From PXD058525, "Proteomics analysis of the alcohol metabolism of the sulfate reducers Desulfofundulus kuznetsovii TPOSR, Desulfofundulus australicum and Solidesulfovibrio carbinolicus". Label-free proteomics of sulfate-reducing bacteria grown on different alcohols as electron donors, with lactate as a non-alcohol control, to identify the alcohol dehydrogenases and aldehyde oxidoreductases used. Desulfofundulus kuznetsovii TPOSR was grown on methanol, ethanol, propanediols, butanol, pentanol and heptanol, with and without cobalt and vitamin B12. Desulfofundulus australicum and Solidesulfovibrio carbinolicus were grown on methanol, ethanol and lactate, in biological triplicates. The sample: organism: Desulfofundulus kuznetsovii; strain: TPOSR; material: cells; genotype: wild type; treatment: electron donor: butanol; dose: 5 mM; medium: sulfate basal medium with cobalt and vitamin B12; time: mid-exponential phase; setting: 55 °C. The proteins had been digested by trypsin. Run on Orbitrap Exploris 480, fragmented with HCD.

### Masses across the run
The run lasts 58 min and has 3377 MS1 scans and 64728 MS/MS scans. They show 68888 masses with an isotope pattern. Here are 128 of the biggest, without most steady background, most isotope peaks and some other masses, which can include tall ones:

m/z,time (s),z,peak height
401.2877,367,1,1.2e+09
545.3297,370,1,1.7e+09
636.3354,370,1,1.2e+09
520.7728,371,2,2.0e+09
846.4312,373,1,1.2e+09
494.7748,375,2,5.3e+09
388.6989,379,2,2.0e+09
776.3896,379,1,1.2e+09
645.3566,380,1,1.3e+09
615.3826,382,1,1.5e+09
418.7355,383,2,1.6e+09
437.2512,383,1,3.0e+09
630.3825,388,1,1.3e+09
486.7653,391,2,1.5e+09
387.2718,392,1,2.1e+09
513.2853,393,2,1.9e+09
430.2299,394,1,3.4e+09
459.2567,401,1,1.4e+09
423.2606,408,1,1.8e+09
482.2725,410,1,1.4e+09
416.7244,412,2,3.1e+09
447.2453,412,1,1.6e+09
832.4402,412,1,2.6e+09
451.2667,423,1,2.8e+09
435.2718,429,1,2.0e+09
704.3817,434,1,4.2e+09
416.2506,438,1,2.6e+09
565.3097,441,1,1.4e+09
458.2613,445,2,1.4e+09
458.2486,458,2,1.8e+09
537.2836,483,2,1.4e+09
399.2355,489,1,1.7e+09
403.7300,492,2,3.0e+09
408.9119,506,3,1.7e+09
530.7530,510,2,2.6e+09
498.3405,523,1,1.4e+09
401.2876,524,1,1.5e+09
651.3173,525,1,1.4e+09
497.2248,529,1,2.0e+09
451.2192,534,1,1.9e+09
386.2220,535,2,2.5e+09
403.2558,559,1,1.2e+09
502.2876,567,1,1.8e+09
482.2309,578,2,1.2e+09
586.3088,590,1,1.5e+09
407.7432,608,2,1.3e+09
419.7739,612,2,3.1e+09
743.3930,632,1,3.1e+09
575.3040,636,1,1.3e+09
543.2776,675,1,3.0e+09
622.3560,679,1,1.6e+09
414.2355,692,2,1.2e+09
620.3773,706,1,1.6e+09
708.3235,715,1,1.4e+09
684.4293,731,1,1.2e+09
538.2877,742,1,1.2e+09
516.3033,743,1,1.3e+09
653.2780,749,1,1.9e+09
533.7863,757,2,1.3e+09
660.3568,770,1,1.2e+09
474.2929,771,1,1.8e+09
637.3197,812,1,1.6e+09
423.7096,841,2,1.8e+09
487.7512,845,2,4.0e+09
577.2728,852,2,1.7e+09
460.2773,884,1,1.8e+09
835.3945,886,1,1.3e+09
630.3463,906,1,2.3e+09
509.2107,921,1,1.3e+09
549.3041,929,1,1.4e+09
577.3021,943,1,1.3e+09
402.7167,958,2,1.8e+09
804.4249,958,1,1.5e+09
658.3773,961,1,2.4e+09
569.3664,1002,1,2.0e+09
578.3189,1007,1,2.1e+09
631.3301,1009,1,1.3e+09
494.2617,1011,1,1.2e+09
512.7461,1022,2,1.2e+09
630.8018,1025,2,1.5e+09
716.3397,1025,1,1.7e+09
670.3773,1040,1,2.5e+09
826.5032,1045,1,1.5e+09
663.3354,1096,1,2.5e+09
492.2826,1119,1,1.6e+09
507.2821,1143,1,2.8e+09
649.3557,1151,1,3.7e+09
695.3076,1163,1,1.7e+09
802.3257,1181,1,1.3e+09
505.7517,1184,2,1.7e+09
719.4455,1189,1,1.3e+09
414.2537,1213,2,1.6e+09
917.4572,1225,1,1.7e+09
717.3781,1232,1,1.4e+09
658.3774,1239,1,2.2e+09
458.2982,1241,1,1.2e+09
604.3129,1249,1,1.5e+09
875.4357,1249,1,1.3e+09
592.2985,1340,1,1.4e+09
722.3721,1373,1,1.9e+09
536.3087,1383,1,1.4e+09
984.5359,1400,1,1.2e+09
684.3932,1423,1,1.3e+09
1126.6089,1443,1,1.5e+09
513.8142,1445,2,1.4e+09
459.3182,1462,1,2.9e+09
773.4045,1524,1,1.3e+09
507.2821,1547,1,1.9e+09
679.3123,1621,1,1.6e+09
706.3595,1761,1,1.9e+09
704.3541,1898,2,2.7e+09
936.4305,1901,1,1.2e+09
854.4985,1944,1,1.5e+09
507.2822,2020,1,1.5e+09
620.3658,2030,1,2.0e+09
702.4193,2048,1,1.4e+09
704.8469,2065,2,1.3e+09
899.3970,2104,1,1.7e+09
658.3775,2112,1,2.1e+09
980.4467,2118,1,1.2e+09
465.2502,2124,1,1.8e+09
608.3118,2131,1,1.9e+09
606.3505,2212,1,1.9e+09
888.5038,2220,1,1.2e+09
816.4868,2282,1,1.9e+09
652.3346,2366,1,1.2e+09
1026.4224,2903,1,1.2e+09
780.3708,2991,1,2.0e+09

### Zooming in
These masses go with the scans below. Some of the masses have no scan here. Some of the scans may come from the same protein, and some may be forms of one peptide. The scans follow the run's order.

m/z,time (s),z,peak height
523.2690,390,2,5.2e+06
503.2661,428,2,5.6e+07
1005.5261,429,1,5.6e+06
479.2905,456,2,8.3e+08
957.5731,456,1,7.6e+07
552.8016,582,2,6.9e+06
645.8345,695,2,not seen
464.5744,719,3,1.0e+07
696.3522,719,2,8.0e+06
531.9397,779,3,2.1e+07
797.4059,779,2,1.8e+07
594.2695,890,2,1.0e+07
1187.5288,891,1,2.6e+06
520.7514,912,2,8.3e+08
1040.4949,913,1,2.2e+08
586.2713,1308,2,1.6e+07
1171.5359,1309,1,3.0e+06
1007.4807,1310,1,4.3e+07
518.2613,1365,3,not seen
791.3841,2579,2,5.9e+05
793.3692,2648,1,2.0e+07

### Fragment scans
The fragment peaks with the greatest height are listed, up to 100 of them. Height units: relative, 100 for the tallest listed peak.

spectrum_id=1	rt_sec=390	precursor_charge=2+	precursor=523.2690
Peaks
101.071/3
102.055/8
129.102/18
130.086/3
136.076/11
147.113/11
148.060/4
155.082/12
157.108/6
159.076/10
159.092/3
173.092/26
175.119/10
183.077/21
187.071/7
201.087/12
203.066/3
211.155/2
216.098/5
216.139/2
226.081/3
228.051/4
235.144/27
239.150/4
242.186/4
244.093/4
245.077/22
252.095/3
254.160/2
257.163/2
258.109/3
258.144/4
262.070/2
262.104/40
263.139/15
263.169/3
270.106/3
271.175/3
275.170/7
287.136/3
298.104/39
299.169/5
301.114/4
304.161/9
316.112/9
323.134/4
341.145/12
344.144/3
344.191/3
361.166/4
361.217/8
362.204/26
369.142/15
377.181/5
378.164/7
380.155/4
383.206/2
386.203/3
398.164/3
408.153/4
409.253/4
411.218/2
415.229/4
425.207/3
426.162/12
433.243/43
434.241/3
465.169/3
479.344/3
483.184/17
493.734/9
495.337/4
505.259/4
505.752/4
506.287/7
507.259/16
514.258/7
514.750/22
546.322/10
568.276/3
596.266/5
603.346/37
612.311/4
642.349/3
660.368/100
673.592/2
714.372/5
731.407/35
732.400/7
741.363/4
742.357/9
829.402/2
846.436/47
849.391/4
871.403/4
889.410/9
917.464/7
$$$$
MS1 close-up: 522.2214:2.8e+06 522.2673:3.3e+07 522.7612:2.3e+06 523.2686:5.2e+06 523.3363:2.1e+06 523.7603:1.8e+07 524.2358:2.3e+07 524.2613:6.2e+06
Top candidate: EANAGGIASQK (confidence 99%)
Protein: Aldehyde:ferredoxin oxidoreductase (SAMN02745219_01163, A0A1M6EA57, Desulfofundulus thermosubterraneus)
Matched peaks:
m/z 101.071: imm(Q)
m/z 102.055: a1
m/z 129.102: y1-18
m/z 130.086: y1-17
m/z 147.113: y1
m/z 159.076: internal AS
m/z 173.092: a2
m/z 183.077: b2-18
m/z 201.087: b2
m/z 216.098: internal SQ
m/z 257.163: y2-18
m/z 258.144: y2-17
m/z 275.170: y2
m/z 287.136: a3
m/z 298.104: b3-17
m/z 299.169: internal AGGI
m/z 344.191: y3-18
m/z 362.204: y3
m/z 369.142: b4-17
m/z 415.229: y4-18
m/z 426.162: b5-17
m/z 433.243: y4
m/z 483.184: b6-17
m/z 514.258: p-18^2
m/z 514.750: p-17^2
m/z 546.322: y5
m/z 596.266: b7-17
m/z 603.346: y6
m/z 660.368: y7
m/z 714.372: y8-17
m/z 731.407: y8

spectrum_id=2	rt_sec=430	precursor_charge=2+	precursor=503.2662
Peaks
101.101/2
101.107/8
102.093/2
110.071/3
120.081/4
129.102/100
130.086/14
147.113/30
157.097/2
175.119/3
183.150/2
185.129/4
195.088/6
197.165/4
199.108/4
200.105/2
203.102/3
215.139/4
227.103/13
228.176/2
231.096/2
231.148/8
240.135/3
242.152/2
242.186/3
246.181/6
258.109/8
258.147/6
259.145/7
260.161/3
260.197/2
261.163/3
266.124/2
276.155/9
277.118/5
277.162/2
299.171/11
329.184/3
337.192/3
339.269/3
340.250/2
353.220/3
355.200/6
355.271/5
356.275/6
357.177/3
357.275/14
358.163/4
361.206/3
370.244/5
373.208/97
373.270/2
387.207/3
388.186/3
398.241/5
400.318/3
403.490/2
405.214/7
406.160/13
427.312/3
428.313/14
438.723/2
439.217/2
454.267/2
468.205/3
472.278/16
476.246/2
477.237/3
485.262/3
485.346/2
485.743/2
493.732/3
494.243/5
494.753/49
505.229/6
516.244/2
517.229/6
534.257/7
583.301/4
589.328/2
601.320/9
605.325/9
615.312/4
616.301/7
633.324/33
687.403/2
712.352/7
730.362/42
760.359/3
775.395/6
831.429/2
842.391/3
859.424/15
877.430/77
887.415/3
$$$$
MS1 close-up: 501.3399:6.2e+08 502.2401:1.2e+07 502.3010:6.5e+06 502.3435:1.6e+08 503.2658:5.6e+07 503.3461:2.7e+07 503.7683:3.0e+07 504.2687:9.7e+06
Top candidate: KFEEVPEK (confidence 99%)
Protein: Aldehyde:ferredoxin oxidoreductase (SAMN02745219_01163, A0A1M6EA57, Desulfofundulus thermosubterraneus)
Matched peaks:
m/z 101.107: a1
m/z 120.081: imm(F)
m/z 129.102: y1-18
m/z 130.086: y1-17
m/z 147.113: y1
m/z 199.108: internal PE-28
m/z 227.103: internal PE
m/z 258.147: y2-18
m/z 259.145: b2-17
m/z 276.155: y2
m/z 277.118: internal FE
m/z 355.200: y3-18
m/z 357.177: b6-17^2
m/z 358.163: internal EEV
m/z 373.208: y3
m/z 387.207: b3-18
m/z 388.186: b3-17
m/z 405.214: b3
m/z 406.160: internal FEE
m/z 439.217: y7^2
m/z 454.267: y4-18
m/z 472.278: y4
m/z 494.753: p-17^2
m/z 505.229: internal FEEV
m/z 516.244: b4-18
m/z 517.229: b4-17
m/z 534.257: b4
m/z 583.301: y5-18
m/z 601.320: y5
m/z 605.325: a5
m/z 615.312: b5-18
m/z 616.301: b5-17
m/z 633.324: b5
m/z 831.429: a7
m/z 842.391: b7-17
m/z 859.424: b7
m/z 877.430: y7

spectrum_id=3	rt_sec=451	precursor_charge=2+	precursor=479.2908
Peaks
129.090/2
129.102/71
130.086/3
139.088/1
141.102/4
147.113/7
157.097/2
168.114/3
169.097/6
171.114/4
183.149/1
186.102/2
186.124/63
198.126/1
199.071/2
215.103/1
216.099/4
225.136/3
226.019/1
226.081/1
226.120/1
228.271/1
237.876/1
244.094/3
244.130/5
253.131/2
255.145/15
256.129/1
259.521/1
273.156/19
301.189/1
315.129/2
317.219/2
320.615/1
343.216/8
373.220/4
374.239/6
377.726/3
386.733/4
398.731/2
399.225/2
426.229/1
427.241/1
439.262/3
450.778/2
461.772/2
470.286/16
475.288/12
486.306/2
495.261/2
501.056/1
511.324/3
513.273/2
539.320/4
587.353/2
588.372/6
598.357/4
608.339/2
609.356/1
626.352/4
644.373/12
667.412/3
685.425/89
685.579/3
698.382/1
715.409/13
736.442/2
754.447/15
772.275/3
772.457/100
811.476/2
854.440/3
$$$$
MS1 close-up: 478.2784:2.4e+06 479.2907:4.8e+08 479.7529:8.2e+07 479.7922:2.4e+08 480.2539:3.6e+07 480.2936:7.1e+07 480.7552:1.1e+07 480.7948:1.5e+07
Top candidate: GKSPLTGGIK (confidence 99%)
Protein: Aldehyde:ferredoxin oxidoreductase (SAMN02745219_01163, A0A1M6EA57, Desulfofundulus thermosubterraneus)
Matched peaks:
m/z 129.102: y1-18
m/z 130.086: y1-17
m/z 147.113: y1
m/z 168.114: b2-18
m/z 169.097: b2-17
m/z 171.114: internal GI
m/z 186.124: b2
m/z 216.099: internal TGG
m/z 255.145: b3-18
m/z 256.129: b3-17
m/z 273.156: b3
m/z 317.219: y3
m/z 343.216: y7^2
m/z 374.239: y4
m/z 377.726: y8-18^2
m/z 386.733: y8^2
m/z 399.225: internal SPLT
m/z 450.778: y9^2
m/z 470.286: p-18^2
m/z 475.288: y5
m/z 539.320: internal PLTGGI
m/z 588.372: y6
m/z 667.412: y7-18
m/z 685.425: y7
m/z 698.382: b8
m/z 754.447: y8-18
m/z 772.457: y8

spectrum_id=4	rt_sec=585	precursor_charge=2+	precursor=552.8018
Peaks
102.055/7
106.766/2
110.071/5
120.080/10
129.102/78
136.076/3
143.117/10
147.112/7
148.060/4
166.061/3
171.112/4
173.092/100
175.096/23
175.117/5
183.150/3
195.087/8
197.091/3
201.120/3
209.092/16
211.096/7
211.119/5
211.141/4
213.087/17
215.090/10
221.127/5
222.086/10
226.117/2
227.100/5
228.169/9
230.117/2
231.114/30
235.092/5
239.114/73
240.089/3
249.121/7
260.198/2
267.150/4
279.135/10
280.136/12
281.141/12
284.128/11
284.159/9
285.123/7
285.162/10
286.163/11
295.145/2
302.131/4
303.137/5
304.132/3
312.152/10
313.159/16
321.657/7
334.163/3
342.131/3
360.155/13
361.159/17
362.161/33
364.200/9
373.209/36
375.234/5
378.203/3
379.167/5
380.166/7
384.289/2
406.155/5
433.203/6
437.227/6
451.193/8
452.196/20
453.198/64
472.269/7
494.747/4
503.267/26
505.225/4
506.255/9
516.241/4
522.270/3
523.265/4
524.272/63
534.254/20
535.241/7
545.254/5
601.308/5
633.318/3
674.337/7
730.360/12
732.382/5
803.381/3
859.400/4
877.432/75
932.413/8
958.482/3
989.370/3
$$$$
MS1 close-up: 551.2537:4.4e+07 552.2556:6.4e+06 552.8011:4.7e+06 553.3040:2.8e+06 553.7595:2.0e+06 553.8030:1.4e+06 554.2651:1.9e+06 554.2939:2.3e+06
Compared with scan 2, this peptide measures about 99.07 Da heavier. Recurring here: scan 2's y1, y3, y4, y5 and y7. Moved by the same mass: that scan's b4 to 633.318 (b5 here), b5 to 732.382 (b6 here), b7 to 958.482 (b8 here).
Top candidate: VKFEEVPEK (confidence 99%)
Protein: Aldehyde:ferredoxin oxidoreductase (SAMN02745219_01163, A0A1M6EA57, Desulfofundulus thermosubterraneus)
Matched peaks:
m/z 102.055: imm(E)
m/z 120.080: imm(F)
m/z 129.102: y1-18
m/z 147.112: y1
m/z 211.141: b2-17
m/z 228.169: b2
m/z 373.209: y3
m/z 375.234: b3
m/z 472.269: y4
m/z 494.747: y8-17^2
m/z 503.267: y8^2
m/z 601.308: y5
m/z 633.318: b5
m/z 730.360: y6
m/z 732.382: b6
m/z 859.400: y7-18
m/z 877.432: y7
m/z 958.482: b8

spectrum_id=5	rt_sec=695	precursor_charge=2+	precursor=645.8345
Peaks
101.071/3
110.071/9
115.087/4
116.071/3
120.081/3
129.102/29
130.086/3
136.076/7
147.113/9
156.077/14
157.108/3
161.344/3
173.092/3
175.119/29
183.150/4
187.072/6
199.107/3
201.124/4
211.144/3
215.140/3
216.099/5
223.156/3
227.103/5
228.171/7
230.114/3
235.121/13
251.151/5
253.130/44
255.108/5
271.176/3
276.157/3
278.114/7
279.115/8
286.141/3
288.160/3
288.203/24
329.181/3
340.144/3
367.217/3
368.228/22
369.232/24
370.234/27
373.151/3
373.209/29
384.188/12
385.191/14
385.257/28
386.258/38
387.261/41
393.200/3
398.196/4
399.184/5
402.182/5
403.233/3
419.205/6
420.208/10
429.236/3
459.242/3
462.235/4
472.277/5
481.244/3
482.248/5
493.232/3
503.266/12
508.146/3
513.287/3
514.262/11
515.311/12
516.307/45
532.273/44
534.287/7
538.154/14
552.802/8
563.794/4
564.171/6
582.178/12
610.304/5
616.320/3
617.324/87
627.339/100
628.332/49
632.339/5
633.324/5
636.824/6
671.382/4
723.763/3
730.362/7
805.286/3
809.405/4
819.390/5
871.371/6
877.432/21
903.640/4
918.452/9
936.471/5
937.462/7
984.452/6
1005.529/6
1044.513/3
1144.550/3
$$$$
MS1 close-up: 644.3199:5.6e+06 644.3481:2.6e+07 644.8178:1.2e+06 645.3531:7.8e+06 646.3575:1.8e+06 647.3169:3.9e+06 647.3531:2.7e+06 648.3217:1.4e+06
Relative to scan 4, this peptide measures about 186.07 Da heavier. The peaks in common include that scan's y1, y3, y4, y6, y7 and y8^2. Shifted by that mass: that scan's b5 to 819.390 (b7 here), b6 to 918.452 (b8 here), b8 to 1144.550 (b10 here).
Top candidate: GEVKFEEVPEK (confidence 99%)
Protein: Aldehyde:ferredoxin oxidoreductase (SAMN02745219_01163, A0A1M6EA57, Desulfofundulus thermosubterraneus)
Matched peaks:
m/z 120.081: imm(F)
m/z 129.102: y1-18
m/z 130.086: y1-17
m/z 147.113: y1
m/z 187.072: b2
m/z 276.157: y2
m/z 286.141: b3
m/z 373.209: y3
m/z 472.277: y4
m/z 503.266: y8^2
m/z 552.802: y9^2
m/z 617.324: y10^2
m/z 636.824: p-18^2
m/z 730.362: y6
m/z 819.390: b7
m/z 877.432: y7
m/z 918.452: b8
m/z 1005.529: y8
m/z 1144.550: b10

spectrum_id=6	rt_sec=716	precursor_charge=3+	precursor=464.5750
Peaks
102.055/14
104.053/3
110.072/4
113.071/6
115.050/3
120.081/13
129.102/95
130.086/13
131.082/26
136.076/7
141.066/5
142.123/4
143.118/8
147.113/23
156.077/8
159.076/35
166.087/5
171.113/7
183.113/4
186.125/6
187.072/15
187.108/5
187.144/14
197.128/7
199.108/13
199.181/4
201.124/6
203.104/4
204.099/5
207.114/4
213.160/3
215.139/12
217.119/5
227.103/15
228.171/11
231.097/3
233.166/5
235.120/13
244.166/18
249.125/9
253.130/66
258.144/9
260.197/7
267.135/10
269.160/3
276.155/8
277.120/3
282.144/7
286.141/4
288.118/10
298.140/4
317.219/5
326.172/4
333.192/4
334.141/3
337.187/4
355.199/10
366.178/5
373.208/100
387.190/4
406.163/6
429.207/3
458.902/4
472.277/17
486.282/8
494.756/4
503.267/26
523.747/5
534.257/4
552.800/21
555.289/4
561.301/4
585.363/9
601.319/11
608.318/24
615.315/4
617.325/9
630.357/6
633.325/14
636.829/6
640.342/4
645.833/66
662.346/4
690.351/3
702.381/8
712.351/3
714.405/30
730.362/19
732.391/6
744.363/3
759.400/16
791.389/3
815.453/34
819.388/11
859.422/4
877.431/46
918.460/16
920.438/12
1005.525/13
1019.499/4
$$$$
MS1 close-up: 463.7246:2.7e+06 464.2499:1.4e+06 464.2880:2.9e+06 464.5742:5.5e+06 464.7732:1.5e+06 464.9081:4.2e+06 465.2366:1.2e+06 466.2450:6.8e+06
Against scan 5, the neutral mass is about 101.05 Da heavier. Shared peaks include that scan's y3, y4, y6, y7, y8, y8^2, y9^2 and y10^2. Shifted by that mass: that scan's b2 to 288.118 (b3 here), b3 to 387.190 (b4 here), b7 to 920.438 (b8 here), b8 to 1019.499 (b9 here).
Top candidate: TGEVKFEEVPEK (confidence 99%)
Protein: Aldehyde:ferredoxin oxidoreductase (SAMN02745219_01163, A0A1M6EA57, Desulfofundulus thermosubterraneus)
Matched peaks:
m/z 102.055: imm(E)
m/z 120.081: imm(F)
m/z 129.102: y1-18
m/z 130.086: y1-17
m/z 131.082: a2
m/z 141.066: b2-18
m/z 147.113: y1
m/z 159.076: b2
m/z 187.072: internal GE
m/z 187.108: y3^2
m/z 197.128: internal VP
m/z 199.108: internal PE-28
m/z 227.103: internal PE
m/z 228.171: internal VK
m/z 249.125: internal FE-28
m/z 258.144: b5^2
m/z 276.155: y2
m/z 277.120: internal FE
m/z 286.141: internal GEV
m/z 288.118: b3
m/z 326.172: internal EVP
m/z 355.199: y3-18
m/z 373.208: y3
m/z 387.190: b4
m/z 406.163: internal FEE
m/z 458.902: p-17^3
m/z 472.277: y4
m/z 494.756: y8-17^2
m/z 503.267: y8^2
m/z 534.257: internal KFEE
m/z 552.800: y9^2
m/z 601.319: y5
m/z 608.318: y10-18^2
m/z 617.325: y10^2
m/z 636.829: y11-18^2
m/z 645.833: y11^2
m/z 662.346: b6
m/z 712.351: y6-18
m/z 730.362: y6
m/z 791.389: b7
m/z 859.422: y7-18
m/z 877.431: y7
m/z 920.438: b8
m/z 1005.525: y8
m/z 1019.499: b9

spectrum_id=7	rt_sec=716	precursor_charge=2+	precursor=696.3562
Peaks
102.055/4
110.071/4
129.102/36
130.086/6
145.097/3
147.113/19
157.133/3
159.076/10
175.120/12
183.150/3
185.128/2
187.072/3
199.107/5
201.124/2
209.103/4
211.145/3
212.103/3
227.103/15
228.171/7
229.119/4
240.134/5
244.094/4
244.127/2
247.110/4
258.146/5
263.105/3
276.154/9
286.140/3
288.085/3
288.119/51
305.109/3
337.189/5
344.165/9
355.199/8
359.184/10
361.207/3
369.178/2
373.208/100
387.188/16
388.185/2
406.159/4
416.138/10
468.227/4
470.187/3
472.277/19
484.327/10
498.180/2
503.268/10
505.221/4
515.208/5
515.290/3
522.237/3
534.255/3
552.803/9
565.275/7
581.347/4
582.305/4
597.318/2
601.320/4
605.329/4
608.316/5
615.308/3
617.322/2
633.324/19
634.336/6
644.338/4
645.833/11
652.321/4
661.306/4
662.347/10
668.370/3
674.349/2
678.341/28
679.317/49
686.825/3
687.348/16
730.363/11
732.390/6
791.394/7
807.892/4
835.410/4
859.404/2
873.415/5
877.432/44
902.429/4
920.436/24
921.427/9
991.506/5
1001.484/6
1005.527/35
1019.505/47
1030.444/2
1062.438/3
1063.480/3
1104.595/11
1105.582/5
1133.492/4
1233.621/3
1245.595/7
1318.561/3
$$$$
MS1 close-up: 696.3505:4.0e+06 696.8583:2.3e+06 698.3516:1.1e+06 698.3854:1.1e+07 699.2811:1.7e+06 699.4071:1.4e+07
Same neutral mass as scan 6, at another charge and at about the same time. Shared peaks include that scan's y5, y6, y7, y8, y8^2, y9^2, y10^2 and y11^2.
Top candidate: TGEVKFEEVPEK (confidence 99%)
Protein: Aldehyde:ferredoxin oxidoreductase (SAMN02745219_01163, A0A1M6EA57, Desulfofundulus thermosubterraneus)
Matched peaks:
m/z 102.055: imm(E)
m/z 129.102: y1-18
m/z 130.086: y1-17
m/z 147.113: y1
m/z 159.076: b2
m/z 187.072: internal GE
m/z 199.107: internal PE-28
m/z 201.124: internal EV-28
m/z 227.103: internal PE
m/z 228.171: internal VK
m/z 229.119: internal EV
m/z 258.146: y2-18
m/z 276.154: y2
m/z 286.140: internal GEV
m/z 288.119: b3
m/z 355.199: y3-18
m/z 369.178: b4-18
m/z 373.208: y3
m/z 387.188: b4
m/z 406.159: internal FEE
m/z 472.277: y4
m/z 503.268: y8^2
m/z 534.255: internal KFEE
m/z 552.803: y9^2
m/z 601.320: y5
m/z 608.316: y10-18^2
m/z 617.322: y10^2
m/z 644.338: b6-18
m/z 645.833: y11^2
m/z 662.347: b6
m/z 687.348: p-18^2
m/z 730.363: y6
m/z 791.394: b7
m/z 877.432: y7
m/z 902.429: b8-18
m/z 920.436: b8
m/z 991.506: a9
m/z 1005.527: y8
m/z 1019.505: b9
m/z 1104.595: y9
m/z 1245.595: b11

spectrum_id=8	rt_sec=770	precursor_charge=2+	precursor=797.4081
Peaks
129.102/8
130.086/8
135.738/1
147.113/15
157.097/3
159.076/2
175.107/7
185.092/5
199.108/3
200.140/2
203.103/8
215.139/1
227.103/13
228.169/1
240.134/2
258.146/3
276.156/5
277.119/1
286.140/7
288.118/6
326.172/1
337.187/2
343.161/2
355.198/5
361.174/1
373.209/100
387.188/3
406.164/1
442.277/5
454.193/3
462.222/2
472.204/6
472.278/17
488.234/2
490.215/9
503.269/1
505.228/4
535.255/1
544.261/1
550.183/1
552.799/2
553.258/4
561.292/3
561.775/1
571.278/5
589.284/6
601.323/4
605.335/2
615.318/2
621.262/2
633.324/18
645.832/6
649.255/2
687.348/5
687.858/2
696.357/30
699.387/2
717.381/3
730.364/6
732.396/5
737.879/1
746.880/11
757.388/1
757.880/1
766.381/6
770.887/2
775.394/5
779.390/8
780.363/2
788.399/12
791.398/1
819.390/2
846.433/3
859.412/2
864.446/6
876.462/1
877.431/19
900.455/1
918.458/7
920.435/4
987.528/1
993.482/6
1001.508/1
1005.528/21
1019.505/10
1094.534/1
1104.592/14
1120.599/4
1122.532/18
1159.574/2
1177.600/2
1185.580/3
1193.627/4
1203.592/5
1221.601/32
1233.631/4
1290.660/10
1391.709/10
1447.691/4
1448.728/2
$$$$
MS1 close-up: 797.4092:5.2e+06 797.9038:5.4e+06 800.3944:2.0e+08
Against scan 6, this peptide measures about 202.10 Da heavier. The peaks in common include that scan's y4, y5, y6, y7, y8, y8^2, y9^2 and y11^2. Moved by the same mass: that scan's b2 to 361.174 (b4 here), b3 to 490.215 (b5 here), b4 to 589.284 (b6 here), b6 to 864.446 (b8 here), b7 to 993.482 (b9 here).
Top candidate: TTTGEVKFEEVPEK (confidence 99%)
Protein: Aldehyde:ferredoxin oxidoreductase (SAMN02745219_01163, A0A1M6EA57, Desulfofundulus thermosubterraneus)
Matched peaks:
m/z 129.102: y1-18
m/z 130.086: y1-17
m/z 147.113: y1
m/z 159.076: internal TG
m/z 175.107: a2
m/z 185.092: b2-18
m/z 199.108: internal PE-28
m/z 203.103: b2
m/z 227.103: internal PE
m/z 228.169: internal VK
m/z 258.146: y2-18
m/z 276.156: y2
m/z 277.119: internal FE
m/z 286.140: b3-18
m/z 288.118: internal TGE
m/z 326.172: internal EVP
m/z 343.161: b4-18
m/z 355.198: y3-18
m/z 361.174: b4
m/z 373.209: y3
m/z 387.188: internal TGEV
m/z 406.164: internal FEE
m/z 462.222: a5
m/z 472.204: b5-18
m/z 472.278: y4
m/z 490.215: b5
m/z 503.269: y8^2
m/z 505.228: internal FEEV
m/z 552.799: y9^2
m/z 553.258: b10-17^2
m/z 561.292: a6
m/z 561.775: b10^2
m/z 571.278: b6-18
m/z 589.284: b6
m/z 601.323: y5
m/z 645.832: y11^2
m/z 687.348: y12-18^2
m/z 696.357: y12^2
m/z 717.381: b7
m/z 730.364: y6
m/z 737.879: y13-18^2
m/z 746.880: y13^2
m/z 788.399: p-18^2
m/z 846.433: b8-18
m/z 859.412: y7-18
m/z 864.446: b8
m/z 877.431: y7
m/z 993.482: b9
m/z 1005.528: y8
m/z 1094.534: a10
m/z 1104.592: y9
m/z 1122.532: b10
m/z 1203.592: b11-18
m/z 1221.601: b11
m/z 1233.631: y10
m/z 1290.660: y11
m/z 1391.709: y12
m/z 1447.691: b13

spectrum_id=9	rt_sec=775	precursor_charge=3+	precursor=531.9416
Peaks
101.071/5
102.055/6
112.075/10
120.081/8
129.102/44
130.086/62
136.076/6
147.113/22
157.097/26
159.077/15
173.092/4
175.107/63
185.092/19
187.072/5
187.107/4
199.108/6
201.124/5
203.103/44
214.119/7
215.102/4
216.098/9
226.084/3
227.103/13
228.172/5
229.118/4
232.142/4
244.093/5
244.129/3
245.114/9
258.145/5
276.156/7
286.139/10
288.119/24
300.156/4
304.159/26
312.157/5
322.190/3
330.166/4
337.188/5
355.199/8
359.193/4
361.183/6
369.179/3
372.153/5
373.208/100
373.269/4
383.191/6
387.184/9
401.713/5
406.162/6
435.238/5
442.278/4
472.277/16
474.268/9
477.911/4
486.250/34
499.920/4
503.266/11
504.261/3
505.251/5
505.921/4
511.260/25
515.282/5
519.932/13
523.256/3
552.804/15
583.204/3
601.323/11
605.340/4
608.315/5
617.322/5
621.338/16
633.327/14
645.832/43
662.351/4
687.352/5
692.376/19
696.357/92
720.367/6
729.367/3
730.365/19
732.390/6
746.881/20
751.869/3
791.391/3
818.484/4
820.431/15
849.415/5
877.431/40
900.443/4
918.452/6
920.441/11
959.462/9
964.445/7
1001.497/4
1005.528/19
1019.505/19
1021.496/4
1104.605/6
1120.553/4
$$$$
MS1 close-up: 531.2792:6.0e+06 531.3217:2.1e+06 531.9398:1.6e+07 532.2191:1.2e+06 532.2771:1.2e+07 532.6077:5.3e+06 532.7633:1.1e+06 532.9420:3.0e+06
The same neutral mass as scan 8, at another charge and at about the same time. The peaks in common include scan 8's y7, y8, y8^2, y9, y9^2, y11^2, y12^2 and y13^2.
Top candidate: TTTGEVKFEEVPEK (confidence 99%)
Protein: Aldehyde:ferredoxin oxidoreductase (SAMN02745219_01163, A0A1M6EA57, Desulfofundulus thermosubterraneus)
Matched peaks:
m/z 102.055: imm(E)
m/z 120.081: imm(F)
m/z 129.102: y1-18
m/z 130.086: y1-17
m/z 147.113: y1
m/z 159.077: internal TG
m/z 175.107: a2
m/z 185.092: b2-18
m/z 187.072: internal GE
m/z 187.107: y3^2
m/z 199.108: internal PE-28
m/z 201.124: internal EV-28
m/z 203.103: b2
m/z 227.103: internal PE
m/z 228.172: internal VK
m/z 229.118: internal EV
m/z 258.145: y2-18
m/z 276.156: y2
m/z 286.139: b3-18
m/z 288.119: internal TGE
m/z 355.199: y3-18
m/z 359.193: b7^2
m/z 373.208: y3
m/z 406.162: internal FEE
m/z 472.277: y4
m/z 503.266: y8^2
m/z 552.804: y9^2
m/z 601.323: y5
m/z 608.315: y10-18^2
m/z 617.322: y10^2
m/z 645.832: y11^2
m/z 687.352: y12-18^2
m/z 696.357: y12^2
m/z 730.365: y6
m/z 746.881: y13^2
m/z 877.431: y7
m/z 1005.528: y8
m/z 1104.605: y9

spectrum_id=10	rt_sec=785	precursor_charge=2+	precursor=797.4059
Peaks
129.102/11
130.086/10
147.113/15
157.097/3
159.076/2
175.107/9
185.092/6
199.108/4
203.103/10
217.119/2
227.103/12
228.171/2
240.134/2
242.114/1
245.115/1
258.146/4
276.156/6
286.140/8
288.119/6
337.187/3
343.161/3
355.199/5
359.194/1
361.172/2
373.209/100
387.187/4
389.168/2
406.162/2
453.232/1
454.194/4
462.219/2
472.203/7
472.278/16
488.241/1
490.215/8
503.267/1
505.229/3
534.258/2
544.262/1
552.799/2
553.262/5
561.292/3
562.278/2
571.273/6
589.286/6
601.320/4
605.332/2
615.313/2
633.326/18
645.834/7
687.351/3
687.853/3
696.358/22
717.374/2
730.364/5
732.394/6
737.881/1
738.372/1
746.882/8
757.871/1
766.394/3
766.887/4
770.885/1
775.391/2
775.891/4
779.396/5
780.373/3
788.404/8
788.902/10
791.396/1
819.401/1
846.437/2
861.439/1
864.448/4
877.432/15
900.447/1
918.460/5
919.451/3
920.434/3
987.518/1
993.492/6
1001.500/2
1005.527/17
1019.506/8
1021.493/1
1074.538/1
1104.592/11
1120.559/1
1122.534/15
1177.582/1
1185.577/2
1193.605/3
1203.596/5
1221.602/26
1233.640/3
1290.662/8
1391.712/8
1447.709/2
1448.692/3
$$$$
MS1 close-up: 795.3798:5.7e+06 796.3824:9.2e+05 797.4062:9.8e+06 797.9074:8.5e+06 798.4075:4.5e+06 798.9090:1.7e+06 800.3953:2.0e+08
Same precursor as scan 8 and at about the same time. The peaks in common include that scan's y9, y9^2, y10, y11, y11^2, y12, y12^2 and y13^2.
Top candidate: TTTGEVKFEEVPEK (confidence 99%)
Protein: Aldehyde:ferredoxin oxidoreductase (SAMN02745219_01163, A0A1M6EA57, Desulfofundulus thermosubterraneus)
Matched peaks:
m/z 129.102: y1-18
m/z 130.086: y1-17
m/z 147.113: y1
m/z 159.076: internal TG
m/z 175.107: a2
m/z 185.092: b2-18
m/z 199.108: internal PE-28
m/z 203.103: b2
m/z 227.103: internal PE
m/z 228.171: internal VK
m/z 258.146: y2-18
m/z 276.156: y2
m/z 286.140: b3-18
m/z 288.119: internal TGE
m/z 343.161: b4-18
m/z 355.199: y3-18
m/z 359.194: b7^2
m/z 361.172: b4
m/z 373.209: y3
m/z 387.187: internal TGEV
m/z 389.168: internal TTGE
m/z 406.162: internal FEE
m/z 462.219: a5
m/z 472.203: b5-18
m/z 472.278: y4
m/z 488.241: b9-18^2
m/z 490.215: b5
m/z 503.267: y8^2
m/z 505.229: internal FEEV
m/z 534.258: internal KFEE
m/z 552.799: y9^2
m/z 553.262: b10-17^2
m/z 561.292: a6
m/z 571.273: b6-18
m/z 589.286: b6
m/z 601.320: y5
m/z 645.834: y11^2
m/z 687.351: y12-18^2
m/z 687.853: y12-18^2 isotope
m/z 696.358: y12^2
m/z 717.374: b7
m/z 730.364: y6
m/z 737.881: y13-18^2
m/z 738.372: y13-17^2
m/z 746.882: y13^2
m/z 788.404: p-18^2
m/z 788.902: p-18^2 isotope
m/z 846.437: b8-18
m/z 864.448: b8
m/z 877.432: y7
m/z 987.518: y8-18
m/z 993.492: b9
m/z 1005.527: y8
m/z 1104.592: y9
m/z 1122.534: b10
m/z 1193.605: a11
m/z 1203.596: b11-18
m/z 1221.602: b11
m/z 1233.640: y10
m/z 1290.662: y11
m/z 1391.712: y12
m/z 1447.709: b13

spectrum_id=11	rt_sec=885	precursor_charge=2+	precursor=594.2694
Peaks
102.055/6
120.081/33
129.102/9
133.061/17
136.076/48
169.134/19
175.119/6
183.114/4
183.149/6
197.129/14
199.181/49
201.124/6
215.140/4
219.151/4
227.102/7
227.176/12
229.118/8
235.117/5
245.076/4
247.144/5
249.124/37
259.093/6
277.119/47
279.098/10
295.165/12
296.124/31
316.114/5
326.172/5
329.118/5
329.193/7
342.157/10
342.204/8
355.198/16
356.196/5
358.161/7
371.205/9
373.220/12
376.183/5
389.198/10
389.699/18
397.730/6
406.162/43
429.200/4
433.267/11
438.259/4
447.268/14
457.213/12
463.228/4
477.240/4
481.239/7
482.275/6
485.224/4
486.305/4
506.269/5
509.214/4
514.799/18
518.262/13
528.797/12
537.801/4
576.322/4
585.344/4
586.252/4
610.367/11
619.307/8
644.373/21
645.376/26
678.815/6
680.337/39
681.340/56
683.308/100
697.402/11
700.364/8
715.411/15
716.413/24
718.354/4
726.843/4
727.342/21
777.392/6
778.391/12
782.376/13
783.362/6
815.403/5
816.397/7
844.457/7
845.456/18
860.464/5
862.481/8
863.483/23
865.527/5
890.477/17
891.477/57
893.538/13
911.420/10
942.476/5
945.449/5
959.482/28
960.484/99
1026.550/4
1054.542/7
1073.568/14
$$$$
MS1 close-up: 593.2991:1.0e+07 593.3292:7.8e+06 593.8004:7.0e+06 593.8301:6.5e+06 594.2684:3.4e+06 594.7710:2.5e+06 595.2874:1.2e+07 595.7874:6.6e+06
Top candidate: FEEVPEKYM[+15.9949] (confidence 99%)
Protein: a variant or close relative of Aldehyde:ferredoxin oxidoreductase (SAMN02745219_01163, A0A1M6EA57, Desulfofundulus thermosubterraneus)
Matched peaks:
m/z 102.055: imm(E)
m/z 120.081: imm(F)
m/z 136.076: imm(Y)
m/z 249.124: a2
m/z 277.119: b2
m/z 326.172: internal EVP
m/z 329.118: y2
m/z 342.157: y5^2
m/z 355.198: internal PEK
m/z 358.161: internal EEV
m/z 406.162: b3
m/z 457.213: y3
m/z 518.262: internal PEKY
m/z 586.252: y4
m/z 619.307: y5-64
m/z 683.308: y5
m/z 782.376: y6
m/z 911.420: y7

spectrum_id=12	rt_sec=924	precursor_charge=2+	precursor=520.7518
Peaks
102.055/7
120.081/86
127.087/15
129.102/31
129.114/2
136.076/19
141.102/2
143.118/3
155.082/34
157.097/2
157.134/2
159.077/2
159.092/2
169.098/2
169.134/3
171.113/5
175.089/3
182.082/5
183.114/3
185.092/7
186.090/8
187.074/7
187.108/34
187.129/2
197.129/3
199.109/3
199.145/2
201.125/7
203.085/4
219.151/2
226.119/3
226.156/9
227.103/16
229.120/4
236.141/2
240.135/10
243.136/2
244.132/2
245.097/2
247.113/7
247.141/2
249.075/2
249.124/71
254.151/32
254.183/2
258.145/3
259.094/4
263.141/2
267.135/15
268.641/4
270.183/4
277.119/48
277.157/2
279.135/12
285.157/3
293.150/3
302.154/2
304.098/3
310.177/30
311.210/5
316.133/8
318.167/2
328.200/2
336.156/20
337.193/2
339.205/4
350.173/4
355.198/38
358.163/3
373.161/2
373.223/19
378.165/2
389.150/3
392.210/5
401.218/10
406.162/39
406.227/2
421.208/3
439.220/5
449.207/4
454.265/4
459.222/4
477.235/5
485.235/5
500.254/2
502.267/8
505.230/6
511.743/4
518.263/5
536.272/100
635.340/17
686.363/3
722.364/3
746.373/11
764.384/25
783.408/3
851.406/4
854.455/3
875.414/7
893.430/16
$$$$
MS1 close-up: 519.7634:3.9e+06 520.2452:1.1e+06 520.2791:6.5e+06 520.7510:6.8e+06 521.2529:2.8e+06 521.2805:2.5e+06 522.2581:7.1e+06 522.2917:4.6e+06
Relative to scan 11, the neutral mass is about 147.04 Da lighter. Shared peaks include scan 11's b2 and b3. Shifted by that mass, divided by the ion's charge: that scan's y2 to 182.082 (y1 here), y3 to 310.177 (y2 here), y4 to 439.220 (y3 here), y5 to 536.272 (y4 here), y5^2 to 268.641 (y4^2 here).
Top candidate: FEEVPEKY (confidence 99%)
Protein: Aldehyde:ferredoxin oxidoreductase (SAMN02745219_01163, A0A1M6EA57, Desulfofundulus thermosubterraneus)
Matched peaks:
m/z 102.055: imm(E)
m/z 120.081: imm(F)
m/z 136.076: imm(Y)
m/z 169.134: internal VP-28
m/z 182.082: y1
m/z 197.129: internal VP
m/z 199.109: internal PE-28
m/z 201.125: internal EV-28
m/z 227.103: internal PE
m/z 229.120: internal EV
m/z 240.135: internal EK-18
m/z 249.124: a2
m/z 258.145: internal EK
m/z 259.094: internal EE
m/z 268.641: y4^2
m/z 277.119: b2
m/z 293.150: y2-17
m/z 310.177: y2
m/z 355.198: internal PEK
m/z 358.163: internal EEV
m/z 378.165: a3
m/z 406.162: b3
m/z 421.208: y3-18
m/z 439.220: y3
m/z 454.265: internal VPEK
m/z 477.235: a4
m/z 505.230: b4
m/z 511.743: p-18^2
m/z 518.263: y4-18
m/z 536.272: y4
m/z 635.340: y5
m/z 746.373: y6-18
m/z 764.384: y6
m/z 875.414: y7-18
m/z 893.430: y7

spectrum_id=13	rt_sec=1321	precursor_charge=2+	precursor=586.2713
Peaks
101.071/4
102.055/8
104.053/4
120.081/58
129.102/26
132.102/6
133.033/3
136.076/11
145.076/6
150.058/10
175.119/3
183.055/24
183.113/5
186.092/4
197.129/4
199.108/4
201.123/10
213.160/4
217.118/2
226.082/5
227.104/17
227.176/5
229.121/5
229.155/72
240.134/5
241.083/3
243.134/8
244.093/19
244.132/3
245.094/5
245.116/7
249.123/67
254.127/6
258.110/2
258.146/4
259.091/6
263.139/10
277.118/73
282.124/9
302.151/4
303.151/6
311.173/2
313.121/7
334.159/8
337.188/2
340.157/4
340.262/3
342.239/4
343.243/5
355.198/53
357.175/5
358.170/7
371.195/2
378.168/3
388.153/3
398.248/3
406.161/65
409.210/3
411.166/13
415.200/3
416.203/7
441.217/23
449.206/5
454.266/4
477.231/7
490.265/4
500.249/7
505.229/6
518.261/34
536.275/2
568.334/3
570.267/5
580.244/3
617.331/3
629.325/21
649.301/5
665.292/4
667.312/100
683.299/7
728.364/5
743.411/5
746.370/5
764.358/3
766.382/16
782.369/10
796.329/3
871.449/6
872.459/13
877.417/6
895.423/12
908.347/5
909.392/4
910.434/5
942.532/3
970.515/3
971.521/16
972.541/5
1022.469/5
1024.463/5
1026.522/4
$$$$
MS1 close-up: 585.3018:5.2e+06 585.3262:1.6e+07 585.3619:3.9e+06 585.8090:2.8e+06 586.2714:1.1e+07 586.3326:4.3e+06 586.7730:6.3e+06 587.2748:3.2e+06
Relative to scan 11, this peptide measures about 16.00 Da lighter. The peaks in common include that scan's b2 and b3. Moved by the same mass, divided by the ion's charge: that scan's y2 to 313.121, y3 to 441.217, y5 to 667.312, y5^2 to 334.159, y6 to 766.382.
Top candidate: FEEVPEKYM (confidence 99%)
Protein: a variant or close relative of Aldehyde:ferredoxin oxidoreductase (SAMN02745219_01163, A0A1M6EA57, Desulfofundulus thermosubterraneus)
Matched peaks:
m/z 102.055: imm(E)
m/z 104.053: imm(M)
m/z 120.081: imm(F)
m/z 136.076: imm(Y)
m/z 150.058: y1
m/z 197.129: internal VP
m/z 199.108: internal PE-28
m/z 227.104: internal PE
m/z 240.134: internal EK-18
m/z 241.083: internal EE-18
m/z 249.123: a2
m/z 258.146: internal EK
m/z 259.091: internal EE
m/z 277.118: b2
m/z 313.121: y2
m/z 334.159: y5^2
m/z 337.188: internal PEK-18
m/z 355.198: internal PEK
m/z 378.168: a3
m/z 388.153: b3-18
m/z 406.161: b3
m/z 441.217: y3
m/z 454.266: internal VPEK
m/z 477.231: a4
m/z 505.229: b4
m/z 518.261: internal PEKY
m/z 649.301: y5-18
m/z 667.312: y5
m/z 766.382: y6
m/z 877.417: y7-18
m/z 895.423: y7
m/z 1024.463: y8

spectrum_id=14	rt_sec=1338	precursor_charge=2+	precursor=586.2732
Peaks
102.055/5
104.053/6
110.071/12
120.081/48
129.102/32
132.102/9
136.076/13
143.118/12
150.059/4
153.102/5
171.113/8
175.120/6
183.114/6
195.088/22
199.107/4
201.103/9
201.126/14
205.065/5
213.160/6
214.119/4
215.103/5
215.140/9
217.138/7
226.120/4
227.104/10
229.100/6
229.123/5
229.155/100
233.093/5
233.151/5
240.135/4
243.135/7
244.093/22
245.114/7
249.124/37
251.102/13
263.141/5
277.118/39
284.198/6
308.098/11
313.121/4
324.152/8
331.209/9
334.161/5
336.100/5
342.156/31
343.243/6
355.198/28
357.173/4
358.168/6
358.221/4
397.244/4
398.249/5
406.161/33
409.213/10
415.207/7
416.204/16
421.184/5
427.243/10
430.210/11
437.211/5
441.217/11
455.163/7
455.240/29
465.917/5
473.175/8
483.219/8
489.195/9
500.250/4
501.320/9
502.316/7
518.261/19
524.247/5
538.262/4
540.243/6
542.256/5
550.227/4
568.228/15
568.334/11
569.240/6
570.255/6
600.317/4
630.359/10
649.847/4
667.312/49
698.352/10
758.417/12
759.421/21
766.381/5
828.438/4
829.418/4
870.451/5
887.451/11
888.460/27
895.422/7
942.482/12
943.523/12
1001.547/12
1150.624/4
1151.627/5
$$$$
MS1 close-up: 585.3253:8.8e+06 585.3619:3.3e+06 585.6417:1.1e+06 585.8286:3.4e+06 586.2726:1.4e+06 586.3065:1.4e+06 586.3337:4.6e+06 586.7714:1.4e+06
The same precursor as scan 13 and at about the same time. The peaks in common include scan 13's b3, y1, y2, y3, y5, y5^2, y6 and y7.
Top candidate: FEEVPEKYM (confidence 99%)
Protein: a variant or close relative of Aldehyde:ferredoxin oxidoreductase (SAMN02745219_01163, A0A1M6EA57, Desulfofundulus thermosubterraneus)
Matched peaks:
m/z 102.055: imm(E)
m/z 104.053: imm(M)
m/z 120.081: imm(F)
m/z 136.076: imm(Y)
m/z 150.059: y1
m/z 249.124: a2
m/z 277.118: b2
m/z 313.121: y2
m/z 334.161: y5^2
m/z 355.198: internal PEK
m/z 406.161: b3
m/z 430.210: b7^2
m/z 441.217: y3
m/z 518.261: internal PEKY
m/z 570.255: y4
m/z 667.312: y5
m/z 766.381: y6
m/z 895.422: y7

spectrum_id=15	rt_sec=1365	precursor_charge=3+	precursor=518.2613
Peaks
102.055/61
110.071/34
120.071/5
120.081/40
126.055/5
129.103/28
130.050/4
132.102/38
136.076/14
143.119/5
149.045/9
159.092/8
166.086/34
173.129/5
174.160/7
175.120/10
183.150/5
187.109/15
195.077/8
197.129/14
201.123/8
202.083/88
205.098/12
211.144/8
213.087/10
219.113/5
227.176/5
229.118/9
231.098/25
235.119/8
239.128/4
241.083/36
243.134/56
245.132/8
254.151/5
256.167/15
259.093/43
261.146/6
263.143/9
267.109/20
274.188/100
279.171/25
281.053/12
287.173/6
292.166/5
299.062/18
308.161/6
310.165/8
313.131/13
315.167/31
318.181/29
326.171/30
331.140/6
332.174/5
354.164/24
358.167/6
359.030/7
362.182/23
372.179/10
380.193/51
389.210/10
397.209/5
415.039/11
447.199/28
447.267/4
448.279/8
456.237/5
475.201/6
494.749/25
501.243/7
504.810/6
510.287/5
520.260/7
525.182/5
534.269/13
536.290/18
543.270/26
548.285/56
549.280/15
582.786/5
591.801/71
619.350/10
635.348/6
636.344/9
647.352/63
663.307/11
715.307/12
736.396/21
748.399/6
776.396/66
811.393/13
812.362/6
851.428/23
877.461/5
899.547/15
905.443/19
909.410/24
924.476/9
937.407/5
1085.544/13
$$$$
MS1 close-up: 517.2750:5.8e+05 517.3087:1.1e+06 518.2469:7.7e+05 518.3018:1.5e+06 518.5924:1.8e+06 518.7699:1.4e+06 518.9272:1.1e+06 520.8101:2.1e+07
Top candidate: EELPPHNTVFDVR (confidence 90%)
Protein: a variant or close relative of Aldehyde:ferredoxin oxidoreductase (SAMN02745219_01163, A0A1M6EA57, Desulfofundulus thermosubterraneus)
Matched peaks:
m/z 102.055: a1
m/z 110.071: imm(H)
m/z 120.081: imm(F)
m/z 175.120: y1
m/z 231.098: a2
m/z 241.083: b2-18
m/z 259.093: b2
m/z 274.188: y2
m/z 315.167: internal NTV
m/z 318.181: y5^2
m/z 332.174: internal PPH
m/z 354.164: b3-18
m/z 372.179: b3
m/z 389.210: y3
m/z 534.269: y9-17^2
m/z 536.290: y4
m/z 549.280: internal PHNTV
m/z 582.786: b10^2
m/z 635.348: y5
m/z 736.396: y6

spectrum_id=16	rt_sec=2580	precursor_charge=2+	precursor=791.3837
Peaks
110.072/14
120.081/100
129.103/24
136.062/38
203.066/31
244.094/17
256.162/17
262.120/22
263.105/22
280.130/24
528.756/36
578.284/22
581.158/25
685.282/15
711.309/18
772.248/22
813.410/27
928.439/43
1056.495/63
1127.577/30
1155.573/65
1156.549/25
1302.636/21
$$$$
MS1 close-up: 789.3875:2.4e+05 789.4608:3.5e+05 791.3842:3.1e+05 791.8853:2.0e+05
Top candidate: DVRAEELDQVFNF (confidence 90%)
Protein: a variant or close relative of Aldehyde:ferredoxin oxidoreductase (SAMN02745219_01163, A0A1M6EA57, Desulfofundulus thermosubterraneus)
Matched peaks:
m/z 120.081: imm(F)
m/z 244.094: internal DQ
m/z 262.120: y2-18
m/z 263.105: y2-17
m/z 280.130: y2
m/z 528.756: b9^2
m/z 578.284: b10^2
m/z 813.410: b7
m/z 928.439: b8
m/z 1056.495: b9
m/z 1127.577: a10
m/z 1155.573: b10
m/z 1302.636: b11

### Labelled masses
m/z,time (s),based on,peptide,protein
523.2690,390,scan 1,EANAGGIASQK,Aldehyde:ferredoxin oxidoreductase (A0A1M6EA57)
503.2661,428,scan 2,KFEEVPEK,Aldehyde:ferredoxin oxidoreductase (A0A1M6EA57)
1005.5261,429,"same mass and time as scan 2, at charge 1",KFEEVPEK,Aldehyde:ferredoxin oxidoreductase (A0A1M6EA57)
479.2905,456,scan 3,GKSPLTGGIK,Aldehyde:ferredoxin oxidoreductase (A0A1M6EA57)
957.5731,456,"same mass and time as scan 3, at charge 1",GKSPLTGGIK,Aldehyde:ferredoxin oxidoreductase (A0A1M6EA57)
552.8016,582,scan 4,VKFEEVPEK,Aldehyde:ferredoxin oxidoreductase (A0A1M6EA57)
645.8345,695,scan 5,GEVKFEEVPEK,Aldehyde:ferredoxin oxidoreductase (A0A1M6EA57)
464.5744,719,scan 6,TGEVKFEEVPEK,Aldehyde:ferredoxin oxidoreductase (A0A1M6EA57)
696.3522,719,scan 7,TGEVKFEEVPEK,Aldehyde:ferredoxin oxidoreductase (A0A1M6EA57)
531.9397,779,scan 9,TTTGEVKFEEVPEK,Aldehyde:ferredoxin oxidoreductase (A0A1M6EA57)
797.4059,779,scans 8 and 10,TTTGEVKFEEVPEK,Aldehyde:ferredoxin oxidoreductase (A0A1M6EA57)
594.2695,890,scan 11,FEEVPEKYM[+15.9949],a variant or close relative of Aldehyde:ferredoxin oxidoreductase (A0A1M6EA57)
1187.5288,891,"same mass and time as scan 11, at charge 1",FEEVPEKYM[+15.9949],a variant or close relative of Aldehyde:ferredoxin oxidoreductase (A0A1M6EA57)
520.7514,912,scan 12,FEEVPEKY,Aldehyde:ferredoxin oxidoreductase (A0A1M6EA57)
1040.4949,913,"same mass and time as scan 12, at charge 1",FEEVPEKY,Aldehyde:ferredoxin oxidoreductase (A0A1M6EA57)
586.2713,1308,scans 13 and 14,FEEVPEKYM,a variant or close relative of Aldehyde:ferredoxin oxidoreductase (A0A1M6EA57)
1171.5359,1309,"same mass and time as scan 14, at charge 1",FEEVPEKYM,a variant or close relative of Aldehyde:ferredoxin oxidoreductase (A0A1M6EA57)
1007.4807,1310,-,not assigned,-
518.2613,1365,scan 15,EELPPHNTVFDVR,a variant or close relative of Aldehyde:ferredoxin oxidoreductase (A0A1M6EA57)
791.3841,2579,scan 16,DVRAEELDQVFNF,a variant or close relative of Aldehyde:ferredoxin oxidoreductase (A0A1M6EA57)
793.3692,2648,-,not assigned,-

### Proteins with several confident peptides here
- Scans 1, 2, 3, 4, 5, 6, 7, 8, 9, 10, 11, 12, 13, 14, 15 and 16: 11 peptides of Aldehyde:ferredoxin oxidoreductase (SAMN02745219_01163, A0A1M6EA57, Desulfofundulus thermosubterraneus) or of its close relatives.